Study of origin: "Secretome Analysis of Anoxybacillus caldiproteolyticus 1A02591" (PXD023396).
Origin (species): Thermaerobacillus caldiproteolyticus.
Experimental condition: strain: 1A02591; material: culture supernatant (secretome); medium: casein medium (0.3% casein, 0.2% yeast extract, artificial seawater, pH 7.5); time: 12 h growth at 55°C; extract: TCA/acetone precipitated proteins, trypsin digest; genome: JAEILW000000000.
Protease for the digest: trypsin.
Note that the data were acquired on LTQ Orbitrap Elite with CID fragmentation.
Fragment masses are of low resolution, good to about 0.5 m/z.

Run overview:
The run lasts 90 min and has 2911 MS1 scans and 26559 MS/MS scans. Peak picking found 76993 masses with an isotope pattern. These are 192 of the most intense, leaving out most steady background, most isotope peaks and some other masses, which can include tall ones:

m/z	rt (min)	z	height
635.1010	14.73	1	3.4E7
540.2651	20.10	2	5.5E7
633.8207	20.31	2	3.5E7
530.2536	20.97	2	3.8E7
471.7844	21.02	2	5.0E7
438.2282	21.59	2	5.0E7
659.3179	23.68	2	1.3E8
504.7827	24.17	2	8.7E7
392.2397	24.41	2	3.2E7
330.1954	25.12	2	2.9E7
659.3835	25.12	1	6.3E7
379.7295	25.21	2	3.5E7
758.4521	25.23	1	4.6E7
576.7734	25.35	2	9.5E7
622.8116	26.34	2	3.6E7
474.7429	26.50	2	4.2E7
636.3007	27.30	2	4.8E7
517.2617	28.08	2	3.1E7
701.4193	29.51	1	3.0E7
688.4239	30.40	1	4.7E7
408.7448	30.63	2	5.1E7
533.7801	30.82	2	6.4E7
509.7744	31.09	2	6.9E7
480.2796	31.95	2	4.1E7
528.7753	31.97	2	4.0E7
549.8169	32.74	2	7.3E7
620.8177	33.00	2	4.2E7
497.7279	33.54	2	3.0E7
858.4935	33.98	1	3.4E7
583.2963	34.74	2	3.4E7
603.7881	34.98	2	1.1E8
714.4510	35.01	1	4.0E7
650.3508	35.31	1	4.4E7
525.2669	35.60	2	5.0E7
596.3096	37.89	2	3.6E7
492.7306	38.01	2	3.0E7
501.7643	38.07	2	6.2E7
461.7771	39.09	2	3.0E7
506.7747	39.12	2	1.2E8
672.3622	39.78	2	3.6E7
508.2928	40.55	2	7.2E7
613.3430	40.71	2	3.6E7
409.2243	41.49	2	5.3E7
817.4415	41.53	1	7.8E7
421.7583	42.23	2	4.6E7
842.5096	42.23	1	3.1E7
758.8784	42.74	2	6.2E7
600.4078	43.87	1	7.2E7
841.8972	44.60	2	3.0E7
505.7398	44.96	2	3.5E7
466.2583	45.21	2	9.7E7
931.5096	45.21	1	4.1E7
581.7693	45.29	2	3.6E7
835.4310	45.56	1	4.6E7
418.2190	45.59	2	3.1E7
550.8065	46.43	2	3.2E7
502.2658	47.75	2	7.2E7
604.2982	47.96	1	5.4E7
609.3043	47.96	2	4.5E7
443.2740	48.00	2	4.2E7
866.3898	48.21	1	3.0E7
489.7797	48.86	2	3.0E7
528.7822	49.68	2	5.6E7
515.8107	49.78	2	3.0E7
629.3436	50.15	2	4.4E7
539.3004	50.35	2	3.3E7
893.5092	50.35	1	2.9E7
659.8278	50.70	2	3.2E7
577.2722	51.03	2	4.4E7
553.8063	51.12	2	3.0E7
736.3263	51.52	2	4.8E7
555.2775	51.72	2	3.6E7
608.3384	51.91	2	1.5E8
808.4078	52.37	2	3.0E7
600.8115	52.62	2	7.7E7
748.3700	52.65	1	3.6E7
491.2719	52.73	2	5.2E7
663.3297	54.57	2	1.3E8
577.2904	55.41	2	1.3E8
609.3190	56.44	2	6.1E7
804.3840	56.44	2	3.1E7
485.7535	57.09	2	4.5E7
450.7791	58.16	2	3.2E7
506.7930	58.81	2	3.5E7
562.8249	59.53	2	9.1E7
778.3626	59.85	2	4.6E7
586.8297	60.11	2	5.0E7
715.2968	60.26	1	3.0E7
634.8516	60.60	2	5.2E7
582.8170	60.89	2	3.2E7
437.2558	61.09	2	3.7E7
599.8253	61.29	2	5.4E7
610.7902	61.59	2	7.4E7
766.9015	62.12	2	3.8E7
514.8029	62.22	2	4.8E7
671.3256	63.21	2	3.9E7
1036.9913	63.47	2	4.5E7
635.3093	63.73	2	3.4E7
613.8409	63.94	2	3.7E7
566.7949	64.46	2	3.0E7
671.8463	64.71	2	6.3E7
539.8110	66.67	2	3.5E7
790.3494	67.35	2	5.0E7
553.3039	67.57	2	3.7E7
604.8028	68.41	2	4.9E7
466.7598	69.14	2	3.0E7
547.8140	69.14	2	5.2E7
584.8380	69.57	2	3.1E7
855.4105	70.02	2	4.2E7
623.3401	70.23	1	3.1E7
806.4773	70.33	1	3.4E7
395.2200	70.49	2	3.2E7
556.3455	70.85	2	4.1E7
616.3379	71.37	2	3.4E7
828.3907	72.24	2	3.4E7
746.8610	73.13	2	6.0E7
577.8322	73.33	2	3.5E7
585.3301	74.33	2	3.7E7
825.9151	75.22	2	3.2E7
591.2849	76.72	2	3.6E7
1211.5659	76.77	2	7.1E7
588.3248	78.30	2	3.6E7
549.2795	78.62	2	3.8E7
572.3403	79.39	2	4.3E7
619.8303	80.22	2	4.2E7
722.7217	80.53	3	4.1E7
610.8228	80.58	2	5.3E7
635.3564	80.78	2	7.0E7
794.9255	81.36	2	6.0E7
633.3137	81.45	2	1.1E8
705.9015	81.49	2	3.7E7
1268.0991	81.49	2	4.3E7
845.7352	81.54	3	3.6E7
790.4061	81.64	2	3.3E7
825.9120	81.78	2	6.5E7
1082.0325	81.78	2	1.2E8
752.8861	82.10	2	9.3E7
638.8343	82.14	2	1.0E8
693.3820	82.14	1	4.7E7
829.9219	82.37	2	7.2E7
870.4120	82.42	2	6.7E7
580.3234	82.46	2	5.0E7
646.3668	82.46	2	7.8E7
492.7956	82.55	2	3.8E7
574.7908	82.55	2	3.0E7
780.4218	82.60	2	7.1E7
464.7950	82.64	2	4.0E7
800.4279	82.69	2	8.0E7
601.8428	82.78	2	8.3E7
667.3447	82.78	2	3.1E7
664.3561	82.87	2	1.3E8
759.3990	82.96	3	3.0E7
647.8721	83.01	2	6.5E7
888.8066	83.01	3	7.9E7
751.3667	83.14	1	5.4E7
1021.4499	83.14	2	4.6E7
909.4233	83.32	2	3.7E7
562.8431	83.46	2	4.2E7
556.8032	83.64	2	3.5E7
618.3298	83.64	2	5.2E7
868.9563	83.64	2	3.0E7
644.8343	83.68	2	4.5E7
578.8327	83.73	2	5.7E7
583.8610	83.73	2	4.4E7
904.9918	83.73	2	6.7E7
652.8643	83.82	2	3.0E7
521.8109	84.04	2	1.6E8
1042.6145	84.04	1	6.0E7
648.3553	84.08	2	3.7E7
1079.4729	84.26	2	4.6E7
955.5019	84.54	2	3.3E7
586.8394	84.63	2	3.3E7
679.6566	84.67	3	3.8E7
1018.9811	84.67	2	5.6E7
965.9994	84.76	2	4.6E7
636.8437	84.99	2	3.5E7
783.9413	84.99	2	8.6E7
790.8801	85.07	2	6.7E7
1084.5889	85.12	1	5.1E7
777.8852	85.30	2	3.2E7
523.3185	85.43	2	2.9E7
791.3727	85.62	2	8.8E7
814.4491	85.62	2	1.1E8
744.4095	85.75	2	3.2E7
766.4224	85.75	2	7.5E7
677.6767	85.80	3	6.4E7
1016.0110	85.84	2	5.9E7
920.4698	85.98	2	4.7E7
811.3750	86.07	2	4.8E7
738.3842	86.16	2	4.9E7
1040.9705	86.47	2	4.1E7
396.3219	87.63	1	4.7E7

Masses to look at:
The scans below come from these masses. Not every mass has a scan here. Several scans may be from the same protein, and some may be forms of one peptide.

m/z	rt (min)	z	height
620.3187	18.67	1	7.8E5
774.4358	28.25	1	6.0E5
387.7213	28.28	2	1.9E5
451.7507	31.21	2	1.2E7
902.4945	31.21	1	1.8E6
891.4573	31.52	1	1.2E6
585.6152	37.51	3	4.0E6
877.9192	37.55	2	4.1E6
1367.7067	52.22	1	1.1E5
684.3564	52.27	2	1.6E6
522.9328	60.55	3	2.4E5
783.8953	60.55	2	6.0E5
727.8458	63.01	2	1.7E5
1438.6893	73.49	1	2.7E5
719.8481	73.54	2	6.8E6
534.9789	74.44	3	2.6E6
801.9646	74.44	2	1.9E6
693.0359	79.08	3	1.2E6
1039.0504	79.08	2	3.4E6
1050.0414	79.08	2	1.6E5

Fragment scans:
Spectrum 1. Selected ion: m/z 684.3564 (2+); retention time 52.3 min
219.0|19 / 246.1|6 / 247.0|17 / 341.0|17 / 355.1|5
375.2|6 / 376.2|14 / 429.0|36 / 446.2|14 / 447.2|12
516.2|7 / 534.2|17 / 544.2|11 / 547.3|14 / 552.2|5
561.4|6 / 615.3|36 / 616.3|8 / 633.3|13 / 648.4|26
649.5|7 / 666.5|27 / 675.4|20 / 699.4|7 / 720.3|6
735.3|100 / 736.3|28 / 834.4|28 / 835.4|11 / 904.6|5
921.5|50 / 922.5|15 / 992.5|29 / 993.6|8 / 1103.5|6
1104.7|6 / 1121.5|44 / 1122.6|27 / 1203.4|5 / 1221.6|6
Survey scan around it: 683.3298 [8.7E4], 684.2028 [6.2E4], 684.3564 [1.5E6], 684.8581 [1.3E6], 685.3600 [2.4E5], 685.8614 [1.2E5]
Assignments: 246.1 is y2+; 375.2 is y3+; 446.2 is y4+; 547.3 is y5+; 648.4 is y6+; 735.3 is y7+; 834.4 is y8+; 921.5 is y9+; 992.5 is y10+; 1121.5 is y11+; 561.4 is y11++; 247.0 is b2+; 376.2 is b3+; 447.2 is b4+; 534.2 is b5+; 633.3 is b6+; 720.3 is b7+; 1221.6 is b12+; 1103.5 is y11-H2O+; 552.2 is y11-H2O++; 429.0 is b4-H2O+; 516.2 is b5-H2O+; 615.3 is b6-H2O+; 219.0 is a2+; 675.4 is prec-H2O++; 616.3 is b6-H2O+ isotope; 649.5 is y6+ isotope; 736.3 is y7+ isotope; 835.4 is y8+ isotope
Putative IDs: {"FVEASVSTTAEVK": "99%"}

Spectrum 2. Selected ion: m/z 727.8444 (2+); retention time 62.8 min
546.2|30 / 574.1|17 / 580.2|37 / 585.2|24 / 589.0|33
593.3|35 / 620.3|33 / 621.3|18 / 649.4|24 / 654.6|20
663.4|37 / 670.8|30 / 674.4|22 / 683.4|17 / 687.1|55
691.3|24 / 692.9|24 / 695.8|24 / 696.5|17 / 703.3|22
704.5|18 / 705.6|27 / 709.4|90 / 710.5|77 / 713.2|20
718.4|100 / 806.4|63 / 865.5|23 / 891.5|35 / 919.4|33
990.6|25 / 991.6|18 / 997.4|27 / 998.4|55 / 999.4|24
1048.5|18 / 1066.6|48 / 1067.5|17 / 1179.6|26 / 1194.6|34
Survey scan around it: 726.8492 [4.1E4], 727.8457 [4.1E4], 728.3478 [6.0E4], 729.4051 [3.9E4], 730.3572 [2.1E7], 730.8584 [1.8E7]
Assignments: 691.3 is y6+; 806.4 is y7+; 919.4 is y8+; 1066.6 is y9+; 1194.6 is y10+; 654.6 is y11++; 649.4 is b5+; 1048.5 is y9-H2O+; 1067.5 is y9+ isotope
Putative IDs: {"M[+15.9949]IQFIDEQTDAK": "99%"}

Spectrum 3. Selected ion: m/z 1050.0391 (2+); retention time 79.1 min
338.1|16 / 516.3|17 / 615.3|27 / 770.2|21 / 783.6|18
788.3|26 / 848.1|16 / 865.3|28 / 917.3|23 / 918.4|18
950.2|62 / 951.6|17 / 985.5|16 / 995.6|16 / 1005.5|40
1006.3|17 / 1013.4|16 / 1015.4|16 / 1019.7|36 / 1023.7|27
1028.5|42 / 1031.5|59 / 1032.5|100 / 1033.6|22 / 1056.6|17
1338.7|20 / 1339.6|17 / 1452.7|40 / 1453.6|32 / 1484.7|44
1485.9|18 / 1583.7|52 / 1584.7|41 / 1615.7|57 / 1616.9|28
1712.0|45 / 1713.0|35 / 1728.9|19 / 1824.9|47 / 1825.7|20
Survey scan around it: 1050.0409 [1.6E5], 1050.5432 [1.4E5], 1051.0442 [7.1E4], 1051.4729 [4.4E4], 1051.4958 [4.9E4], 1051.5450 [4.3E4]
Assignments: 516.3 is y4+; 615.3 is y5+; 1338.7 is y12+; 1452.7 is y13+; 1615.7 is y14+; 1728.9 is y15+; 865.3 is y15++; 950.2 is y17++; 1056.6 is b10+; 1484.7 is b14+; 1583.7 is b15+; 1712.0 is b16+; 1824.9 is b17+; 1339.6 is y12+ isotope; 1453.6 is y13+ isotope; 1485.9 is b14+ isotope; 1584.7 is b15+ isotope; 1713.0 is b16+ isotope
Putative IDs: {"TVGLIYNSGEQNSVVQIQK with a sodium ion in place of a proton (+21.982 Da); the site is not settled": "90%"}

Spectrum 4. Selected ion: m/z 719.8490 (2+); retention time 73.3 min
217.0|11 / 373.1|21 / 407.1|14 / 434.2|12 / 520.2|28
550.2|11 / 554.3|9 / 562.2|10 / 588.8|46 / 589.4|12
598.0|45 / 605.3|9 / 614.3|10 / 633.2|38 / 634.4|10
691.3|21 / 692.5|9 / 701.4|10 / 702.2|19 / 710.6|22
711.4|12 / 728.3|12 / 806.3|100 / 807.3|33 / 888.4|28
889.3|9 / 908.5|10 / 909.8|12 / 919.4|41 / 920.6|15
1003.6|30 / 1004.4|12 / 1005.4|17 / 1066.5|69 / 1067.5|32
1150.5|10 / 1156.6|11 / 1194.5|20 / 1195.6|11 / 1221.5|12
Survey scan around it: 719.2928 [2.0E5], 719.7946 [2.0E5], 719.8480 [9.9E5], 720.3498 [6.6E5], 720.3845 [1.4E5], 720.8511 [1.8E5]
Against scan 2, this peptide measures about 15.99 Da lighter. The peaks in common include that scan's y6+, y7+, y8+, y9+ and y10+. Moved by the same mass: that scan's b5+ to 633.2.
Assignments: 434.2 is y4+; 562.2 is y5+; 691.3 is y6+; 806.3 is y7+; 919.4 is y8+; 1066.5 is y9+; 1194.5 is y10+; 598.0 is y10++; 373.1 is b3+; 520.2 is b4+; 633.2 is b5+; 1005.4 is b8+; 1221.5 is b10+; 588.8 is y10-H2O++; 217.0 is a2+; 605.3 is a5+; 634.4 is b5+ isotope; 692.5 is y6+ isotope; 807.3 is y7+ isotope; 920.6 is y8+ isotope; 1067.5 is y9+ isotope; 1195.6 is y10+ isotope
Putative IDs: {"MIQFIDEQTDAK": "99%"}

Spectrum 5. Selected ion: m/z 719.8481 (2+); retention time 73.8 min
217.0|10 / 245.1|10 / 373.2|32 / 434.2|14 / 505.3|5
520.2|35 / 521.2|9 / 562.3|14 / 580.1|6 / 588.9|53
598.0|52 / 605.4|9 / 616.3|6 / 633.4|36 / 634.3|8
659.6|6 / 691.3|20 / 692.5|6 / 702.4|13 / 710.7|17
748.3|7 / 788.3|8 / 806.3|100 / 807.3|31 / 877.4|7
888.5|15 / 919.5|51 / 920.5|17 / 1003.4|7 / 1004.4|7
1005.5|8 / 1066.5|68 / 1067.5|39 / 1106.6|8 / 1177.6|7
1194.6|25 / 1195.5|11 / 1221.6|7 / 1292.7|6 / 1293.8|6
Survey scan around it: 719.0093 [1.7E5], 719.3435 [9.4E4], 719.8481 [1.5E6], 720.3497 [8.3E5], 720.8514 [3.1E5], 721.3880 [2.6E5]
Same precursor as scan 4. Recurring here: scan 4's y4+, y5+, y6+, y7+, y8+, y9+, y10+ and y10++.
Assignments: 434.2 is y4+; 562.3 is y5+; 691.3 is y6+; 806.3 is y7+; 919.5 is y8+; 1066.5 is y9+; 1194.6 is y10+; 598.0 is y10++; 245.1 is b2+; 373.2 is b3+; 520.2 is b4+; 633.4 is b5+; 748.3 is b6+; 877.4 is b7+; 1005.5 is b8+; 1106.6 is b9+; 1221.6 is b10+; 1292.7 is b11+; 788.3 is y7-H2O+; 1177.6 is y10-NH3+; 588.9 is y10-H2O++; 616.3 is b5-NH3+; 217.0 is a2+; 605.4 is a5+; 710.7 is prec-H2O++; 521.2 is b4+ isotope; 634.3 is b5+ isotope; 692.5 is y6+ isotope; 807.3 is y7+ isotope; 920.5 is y8+ isotope; 1067.5 is y9+ isotope; 1195.5 is y10+ isotope; 1293.8 is b11+ isotope
Putative IDs: {"MIQFIDEQTDAK": "99%"}

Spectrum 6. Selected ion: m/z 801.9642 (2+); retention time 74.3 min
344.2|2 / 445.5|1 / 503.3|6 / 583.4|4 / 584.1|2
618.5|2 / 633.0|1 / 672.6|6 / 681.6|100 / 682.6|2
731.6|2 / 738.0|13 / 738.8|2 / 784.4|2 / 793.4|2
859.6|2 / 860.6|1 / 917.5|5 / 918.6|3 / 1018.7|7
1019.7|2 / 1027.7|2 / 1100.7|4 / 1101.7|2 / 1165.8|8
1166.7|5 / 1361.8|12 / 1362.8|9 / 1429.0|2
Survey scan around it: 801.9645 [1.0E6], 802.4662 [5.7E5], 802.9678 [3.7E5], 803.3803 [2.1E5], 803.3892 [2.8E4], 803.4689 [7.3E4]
Assignments: 618.5 is y5+; 731.6 is y6+; 917.5 is y8+; 1018.7 is y9+; 1165.8 is y10+; 583.4 is y10++; 1361.8 is y12+; 681.6 is y12++; 738.0 is y13++; 1100.7 is b10+; 1429.0 is b13+; 672.6 is y12-H2O++; 918.6 is y8+ isotope; 1019.7 is y9+ isotope; 1101.7 is b10+ isotope; 1166.7 is y10+ isotope; 1362.8 is y12+ isotope
Putative IDs: {"KIPVFTGELDSLKR": "99%"}

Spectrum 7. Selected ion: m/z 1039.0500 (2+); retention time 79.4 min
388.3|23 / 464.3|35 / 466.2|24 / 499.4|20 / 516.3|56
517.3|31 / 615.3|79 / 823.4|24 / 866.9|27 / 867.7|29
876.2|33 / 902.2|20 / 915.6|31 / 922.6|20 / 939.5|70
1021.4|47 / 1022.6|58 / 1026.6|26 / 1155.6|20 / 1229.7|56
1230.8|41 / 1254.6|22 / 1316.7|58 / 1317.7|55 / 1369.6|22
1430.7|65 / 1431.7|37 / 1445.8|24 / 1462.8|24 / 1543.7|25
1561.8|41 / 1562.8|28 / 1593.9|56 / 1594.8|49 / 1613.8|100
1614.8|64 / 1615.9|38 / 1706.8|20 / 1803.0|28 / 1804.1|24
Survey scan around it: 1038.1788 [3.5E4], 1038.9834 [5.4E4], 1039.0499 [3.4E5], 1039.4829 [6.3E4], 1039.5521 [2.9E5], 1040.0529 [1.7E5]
Relative to scan 3, the neutral mass is about 21.98 Da lighter. The peaks in common include that scan's y4+. Moved by the same mass: that scan's b14+ to 1462.8, b15+ to 1561.8, b17+ to 1803.0, y12+ to 1316.7, y13+ to 1430.7.
Assignments: 388.3 is y3+; 516.3 is y4+; 915.6 is y8+; 1229.7 is y11+; 1316.7 is y12+; 1430.7 is y13+; 1593.9 is y14+; 1706.8 is y15+; 939.5 is y17++; 1462.8 is b14+; 1561.8 is b15+; 1803.0 is b17+; 499.4 is y4-NH3+; 1026.6 is y9-NH3+; 1155.6 is y10-NH3+; 466.2 is b5-H2O+; 1445.8 is b14-NH3+; 1543.7 is b15-H2O+; 615.3 is y5+ or y11++; 1230.8 is y11+ isotope; 1317.7 is y12+ isotope; 1431.7 is y13+ isotope; 1562.8 is b15+ isotope; 1594.8 is y14+ isotope; 1804.1 is b17+ isotope
Putative IDs: {"TVGLIYNSGEQNSVVQIQK": "99%"}

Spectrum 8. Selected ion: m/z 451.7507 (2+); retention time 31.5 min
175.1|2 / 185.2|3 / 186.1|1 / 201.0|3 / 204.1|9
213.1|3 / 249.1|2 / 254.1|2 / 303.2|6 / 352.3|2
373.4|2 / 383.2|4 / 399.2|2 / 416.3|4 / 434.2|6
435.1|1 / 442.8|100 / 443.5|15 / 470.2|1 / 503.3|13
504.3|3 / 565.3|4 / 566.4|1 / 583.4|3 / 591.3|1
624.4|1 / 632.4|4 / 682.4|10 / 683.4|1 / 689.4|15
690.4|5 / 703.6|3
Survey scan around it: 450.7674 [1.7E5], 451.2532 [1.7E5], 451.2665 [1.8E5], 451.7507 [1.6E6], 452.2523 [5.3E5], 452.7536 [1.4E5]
Assignments: 204.1 is y2+; 303.2 is y3+; 416.3 is y4+; 503.3 is y5+; 632.4 is y6+; 352.3 is y7++; 254.1 is b3-NH3+; 383.2 is b4-NH3+; 583.4 is b6-NH3+; 682.4 is b7-NH3+; 442.8 is prec-H2O++; 504.3 is y5+ isotope; 683.4 is b7-NH3+ isotope
Putative IDs: {"QAAESLVGK": "99%"}

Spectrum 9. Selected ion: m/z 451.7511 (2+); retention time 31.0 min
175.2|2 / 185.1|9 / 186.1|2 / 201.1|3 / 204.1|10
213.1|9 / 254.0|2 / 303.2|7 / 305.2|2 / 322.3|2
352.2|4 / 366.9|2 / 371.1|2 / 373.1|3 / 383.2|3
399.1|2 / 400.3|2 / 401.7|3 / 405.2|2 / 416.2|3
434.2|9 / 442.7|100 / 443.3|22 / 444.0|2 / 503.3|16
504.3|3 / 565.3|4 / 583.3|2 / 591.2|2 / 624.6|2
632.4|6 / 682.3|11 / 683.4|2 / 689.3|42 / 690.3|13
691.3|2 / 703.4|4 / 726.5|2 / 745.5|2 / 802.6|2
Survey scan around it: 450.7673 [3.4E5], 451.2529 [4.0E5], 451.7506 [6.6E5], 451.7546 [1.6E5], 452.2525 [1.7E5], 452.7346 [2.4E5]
The same precursor as scan 8. Recurring here: that scan's y2+, y3+, y4+, y5+, y6+ and y7++.
Assignments: 204.1 is y2+; 303.2 is y3+; 416.2 is y4+; 503.3 is y5+; 632.4 is y6+; 703.4 is y7+; 352.2 is y7++; 400.3 is b4+; 254.0 is b3-NH3+; 383.2 is b4-NH3+; 583.3 is b6-NH3+; 682.3 is b7-NH3+; 442.7 is prec-H2O++; 504.3 is y5+ isotope; 683.4 is b7-NH3+ isotope
Putative IDs: {"QAAESLVGK": "99%"}

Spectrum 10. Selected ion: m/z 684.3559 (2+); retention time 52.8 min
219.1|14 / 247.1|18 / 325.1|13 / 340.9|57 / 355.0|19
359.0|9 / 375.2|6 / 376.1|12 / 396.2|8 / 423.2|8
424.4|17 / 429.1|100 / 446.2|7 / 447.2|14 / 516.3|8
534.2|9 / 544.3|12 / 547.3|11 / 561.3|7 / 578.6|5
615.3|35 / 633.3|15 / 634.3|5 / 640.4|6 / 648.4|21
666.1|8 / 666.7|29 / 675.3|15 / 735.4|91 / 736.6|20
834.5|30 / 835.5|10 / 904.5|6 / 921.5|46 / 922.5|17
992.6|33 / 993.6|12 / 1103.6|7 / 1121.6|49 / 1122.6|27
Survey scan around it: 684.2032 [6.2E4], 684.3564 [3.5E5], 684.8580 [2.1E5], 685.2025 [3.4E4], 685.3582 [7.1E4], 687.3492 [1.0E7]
Same precursor as scan 1. Recurring here: that scan's y5+, y6+, y7+, y8+, y9+, y10+, y11+ and y11++.
Assignments: 375.2 is y3+; 446.2 is y4+; 547.3 is y5+; 648.4 is y6+; 735.4 is y7+; 834.5 is y8+; 921.5 is y9+; 992.6 is y10+; 1121.6 is y11+; 561.3 is y11++; 247.1 is b2+; 376.1 is b3+; 447.2 is b4+; 534.2 is b5+; 633.3 is b6+; 1122.6 is b11+; 1103.6 is y11-H2O+; 516.3 is b5-H2O+; 615.3 is b6-H2O+; 219.1 is a2+; 675.3 is prec-H2O++; 634.3 is b6+ isotope; 835.5 is y8+ isotope; 993.6 is y10+ isotope
Putative IDs: {"FVEASVSTTAEVK": "99%"}

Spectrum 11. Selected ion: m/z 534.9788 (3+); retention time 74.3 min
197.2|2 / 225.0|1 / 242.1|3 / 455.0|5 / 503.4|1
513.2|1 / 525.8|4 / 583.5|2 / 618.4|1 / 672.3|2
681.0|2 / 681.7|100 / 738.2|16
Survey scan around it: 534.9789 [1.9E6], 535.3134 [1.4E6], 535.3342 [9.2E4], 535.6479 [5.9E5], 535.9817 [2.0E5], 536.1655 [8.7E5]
Assignments: 503.4 is y4+; 681.7 is y12++; 455.0 is y12+++; 738.2 is y13++; 242.1 is b2+
Putative IDs: {"KIPVFTGELDSLKR": "90%"}

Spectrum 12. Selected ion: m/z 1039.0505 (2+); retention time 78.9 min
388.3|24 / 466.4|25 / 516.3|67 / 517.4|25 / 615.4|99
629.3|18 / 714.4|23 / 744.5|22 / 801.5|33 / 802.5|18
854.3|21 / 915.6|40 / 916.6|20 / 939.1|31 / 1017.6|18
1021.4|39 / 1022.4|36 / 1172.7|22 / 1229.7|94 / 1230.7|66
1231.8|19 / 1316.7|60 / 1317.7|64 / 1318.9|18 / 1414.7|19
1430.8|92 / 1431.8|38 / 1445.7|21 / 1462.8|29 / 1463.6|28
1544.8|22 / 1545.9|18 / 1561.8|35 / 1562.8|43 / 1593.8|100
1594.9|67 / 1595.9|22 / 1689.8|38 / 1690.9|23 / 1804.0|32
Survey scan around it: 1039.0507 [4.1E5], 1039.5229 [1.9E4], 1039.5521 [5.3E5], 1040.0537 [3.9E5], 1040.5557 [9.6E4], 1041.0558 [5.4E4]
The same precursor as scan 7. Shared peaks include that scan's y3+, y4+, y8+, y11+, y12+, y13+, y14+ and y17++.
Assignments: 388.3 is y3+; 516.3 is y4+; 615.4 is y5+; 714.4 is y6+; 801.5 is y7+; 915.6 is y8+; 1172.7 is y10+; 1229.7 is y11+; 1316.7 is y12+; 1430.8 is y13+; 1593.8 is y14+; 854.3 is y15++; 939.1 is y17++; 1462.8 is b14+; 1561.8 is b15+; 1689.8 is b16+; 466.4 is b5-H2O+; 629.3 is b6-H2O+; 744.5 is b7-NH3+; 1017.6 is b10-NH3+; 1445.7 is b14-NH3+; 1544.8 is b15-NH3+; 517.4 is y4+ isotope; 802.5 is y7+ isotope; 916.6 is y8+ isotope; 1230.7 is y11+ isotope; 1431.8 is y13+ isotope; 1463.6 is b14+ isotope; 1545.9 is b15-NH3+ isotope; 1594.9 is y14+ isotope; 1690.9 is b16+ isotope
Putative IDs: {"TVGLIYNSGEQNSVVQIQK": "99%"}

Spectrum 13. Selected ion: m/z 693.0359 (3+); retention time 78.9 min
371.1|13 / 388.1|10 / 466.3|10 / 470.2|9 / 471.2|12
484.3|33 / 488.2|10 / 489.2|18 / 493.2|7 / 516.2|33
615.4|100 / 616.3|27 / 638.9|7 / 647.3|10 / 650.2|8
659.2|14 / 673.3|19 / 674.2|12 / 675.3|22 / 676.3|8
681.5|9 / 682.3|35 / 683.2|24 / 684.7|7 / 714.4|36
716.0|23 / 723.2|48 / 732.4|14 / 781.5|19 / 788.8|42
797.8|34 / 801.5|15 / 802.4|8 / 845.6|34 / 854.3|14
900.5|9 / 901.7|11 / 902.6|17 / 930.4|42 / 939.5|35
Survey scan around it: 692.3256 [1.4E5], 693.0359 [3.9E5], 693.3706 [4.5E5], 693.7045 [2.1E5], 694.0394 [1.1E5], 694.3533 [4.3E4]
Same neutral mass as scan 12, at another charge and at about the same time. Recurring here: that scan's y3+, y4+, y5+, y6+, y7+ and y15++.
Assignments: 388.1 is y3+; 516.2 is y4+; 615.4 is y5+; 714.4 is y6+; 801.5 is y7+; 659.2 is y12++; 716.0 is y13++; 797.8 is y14++; 854.3 is y15++; 371.1 is b4+; 484.3 is b5+; 647.3 is b6+; 638.9 is b12++; 682.3 is b13++; 781.5 is b15++; 845.6 is b16++; 466.3 is b5-H2O+; 673.3 is b13-H2O++; 616.3 is y5+ isotope; 802.4 is y7+ isotope
Putative IDs: {"TVGLIYNSGEQNSVVQIQK": "99%"}

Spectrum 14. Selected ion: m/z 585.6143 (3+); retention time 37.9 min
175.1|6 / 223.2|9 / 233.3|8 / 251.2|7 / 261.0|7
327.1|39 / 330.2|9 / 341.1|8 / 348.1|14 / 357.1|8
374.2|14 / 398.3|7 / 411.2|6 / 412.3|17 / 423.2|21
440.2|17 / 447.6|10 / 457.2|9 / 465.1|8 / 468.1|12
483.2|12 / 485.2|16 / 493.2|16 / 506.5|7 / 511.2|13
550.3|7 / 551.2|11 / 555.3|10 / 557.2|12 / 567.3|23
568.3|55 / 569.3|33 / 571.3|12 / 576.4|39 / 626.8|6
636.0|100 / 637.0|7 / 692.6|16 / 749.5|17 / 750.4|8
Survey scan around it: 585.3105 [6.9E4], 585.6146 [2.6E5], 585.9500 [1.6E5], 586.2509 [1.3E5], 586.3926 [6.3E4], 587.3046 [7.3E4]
Assignments: 175.1 is y1+; 571.3 is y5+; 398.3 is y7++; 506.5 is y9++; 557.2 is y10++; 636.0 is y12++; 692.6 is y13++; 749.5 is y14++; 485.2 is b5+; 423.2 is b9++; 341.1 is y3-H2O+; 576.4 is y11-H2O++; 626.8 is y12-H2O++; 468.1 is b5-NH3+; 568.3 is b6-H2O+; 457.2 is y4-NH3+ or a5+
Putative IDs: {"AGENITGTTDSHPDAIR": "99%"}

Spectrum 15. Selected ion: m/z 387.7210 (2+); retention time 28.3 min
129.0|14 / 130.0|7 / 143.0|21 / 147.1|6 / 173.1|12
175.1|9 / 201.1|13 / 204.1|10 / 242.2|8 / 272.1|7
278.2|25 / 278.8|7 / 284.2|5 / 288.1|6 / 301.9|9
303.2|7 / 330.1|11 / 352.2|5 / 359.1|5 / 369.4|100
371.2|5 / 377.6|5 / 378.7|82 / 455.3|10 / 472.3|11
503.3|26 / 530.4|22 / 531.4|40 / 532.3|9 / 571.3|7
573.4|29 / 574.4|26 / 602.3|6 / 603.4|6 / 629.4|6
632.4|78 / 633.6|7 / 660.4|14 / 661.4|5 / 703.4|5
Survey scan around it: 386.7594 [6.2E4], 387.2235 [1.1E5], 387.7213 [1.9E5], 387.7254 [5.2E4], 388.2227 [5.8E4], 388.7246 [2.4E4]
Against scan 8, the neutral mass is about 128.06 Da lighter. Recurring here: scan 8's y2+, y3+, y5+, y6+ and y7++.
Assignments: 147.1 is y1+; 204.1 is y2+; 303.2 is y3+; 503.3 is y5+; 632.4 is y6+; 703.4 is y7+; 352.2 is y7++; 143.0 is b2+; 272.1 is b3+; 359.1 is b4+; 472.3 is b5+; 571.3 is b6+; 129.0 is y1-H2O+; 378.7 is prec-H2O++; 633.6 is y6+ isotope
Putative IDs: {"AAESLVGK": "99%"}

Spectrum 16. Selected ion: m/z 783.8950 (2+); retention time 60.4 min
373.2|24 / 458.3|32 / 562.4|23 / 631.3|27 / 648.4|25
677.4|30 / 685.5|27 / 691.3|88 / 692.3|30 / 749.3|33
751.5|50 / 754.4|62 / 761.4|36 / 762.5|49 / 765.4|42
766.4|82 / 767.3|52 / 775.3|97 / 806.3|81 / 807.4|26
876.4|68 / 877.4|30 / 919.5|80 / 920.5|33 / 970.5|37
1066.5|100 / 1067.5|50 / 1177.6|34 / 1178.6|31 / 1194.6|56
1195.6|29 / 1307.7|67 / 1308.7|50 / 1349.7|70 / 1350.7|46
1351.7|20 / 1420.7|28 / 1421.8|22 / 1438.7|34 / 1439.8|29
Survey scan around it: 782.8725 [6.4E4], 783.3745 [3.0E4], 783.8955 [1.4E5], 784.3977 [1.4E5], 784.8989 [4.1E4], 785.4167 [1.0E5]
Against scan 4, this peptide measures about 128.09 Da heavier. The peaks in common include scan 4's y5+, y6+, y7+, y8+, y9+ and y10+. Moved by the same mass: scan 4's b4+ to 648.4 (b5+ here), b5+ to 761.4 (b6+ here), b10+ to 1349.7 (b11+ here).
Assignments: 562.4 is y5+; 691.3 is y6+; 806.3 is y7+; 919.5 is y8+; 1066.5 is y9+; 1194.6 is y10+; 1307.7 is y11+; 1438.7 is y12+; 373.2 is b3+; 648.4 is b5+; 761.4 is b6+; 876.4 is b7+; 1349.7 is b11+; 1420.7 is b12+; 631.3 is b5-NH3+; 775.3 is prec-H2O++; 692.3 is y6+ isotope; 807.4 is y7+ isotope; 877.4 is b7+ isotope; 920.5 is y8+ isotope; 1067.5 is y9+ isotope; 1195.6 is y10+ isotope; 1308.7 is y11+ isotope; 1350.7 is b11+ isotope; 1421.8 is b12+ isotope; 1439.8 is y12+ isotope
Putative IDs: {"KMIQFIDEQTDAK": "99%"}

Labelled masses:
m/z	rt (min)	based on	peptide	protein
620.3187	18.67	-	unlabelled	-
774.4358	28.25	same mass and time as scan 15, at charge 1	AAESLVGK	Putative ABC transport system substrate-binding protein (A0A7W0BY26)
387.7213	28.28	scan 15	AAESLVGK	Putative ABC transport system substrate-binding protein (A0A7W0BY26)
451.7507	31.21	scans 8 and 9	QAAESLVGK	Putative ABC transport system substrate-binding protein (A0A7W0BY26)
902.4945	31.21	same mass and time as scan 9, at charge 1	QAAESLVGK	Putative ABC transport system substrate-binding protein (A0A7W0BY26)
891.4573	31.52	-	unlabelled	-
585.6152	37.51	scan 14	AGENITGTTDSHPDAIR	Putative ABC transport system substrate-binding protein (A0A7W0BY26)
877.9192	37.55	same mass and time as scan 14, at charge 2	AGENITGTTDSHPDAIR	Putative ABC transport system substrate-binding protein (A0A7W0BY26)
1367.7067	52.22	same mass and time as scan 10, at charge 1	FVEASVSTTAEVK	Putative ABC transport system substrate-binding protein (A0A7W0BY26)
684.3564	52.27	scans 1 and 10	FVEASVSTTAEVK	Putative ABC transport system substrate-binding protein (A0A7W0BY26)
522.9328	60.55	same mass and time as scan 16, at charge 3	KMIQFIDEQTDAK	Putative ABC transport system substrate-binding protein (A0A7W0BY26)
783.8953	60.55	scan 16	KMIQFIDEQTDAK	Putative ABC transport system substrate-binding protein (A0A7W0BY26)
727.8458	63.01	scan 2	M[+15.9949]IQFIDEQTDAK	Putative ABC transport system substrate-binding protein (A0A7W0BY26)
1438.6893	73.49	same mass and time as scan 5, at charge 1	MIQFIDEQTDAK	Putative ABC transport system substrate-binding protein (A0A7W0BY26)
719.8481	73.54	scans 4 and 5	MIQFIDEQTDAK	Putative ABC transport system substrate-binding protein (A0A7W0BY26)
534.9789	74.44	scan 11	KIPVFTGELDSLKR	Putative ABC transport system substrate-binding protein (A0A7W0BY26)
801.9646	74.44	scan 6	KIPVFTGELDSLKR	Putative ABC transport system substrate-binding protein (A0A7W0BY26)
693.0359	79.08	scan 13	TVGLIYNSGEQNSVVQIQK	Putative ABC transport system substrate-binding protein (A0A7W0BY26)
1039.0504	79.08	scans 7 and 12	TVGLIYNSGEQNSVVQIQK	Putative ABC transport system substrate-binding protein (A0A7W0BY26)
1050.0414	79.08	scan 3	TVGLIYNSGEQNSVVQIQK + a sodium ion in place of a proton (+21.982 Da) (site open)	Putative ABC transport system substrate-binding protein (A0A7W0BY26)

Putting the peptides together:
- Scans 1, 2, 3, 4, 5, 6, 7, 8, 9, 10, 11, 12, 13, 14, 15 and 16: 8 peptides of Putative ABC transport system substrate-binding protein (HNR31_001954, A0A7W0BY26, Thermaerobacillus caldiproteolyticus). These scans cover residues 145-193, 205-226 and 253-266 of its 336 residues.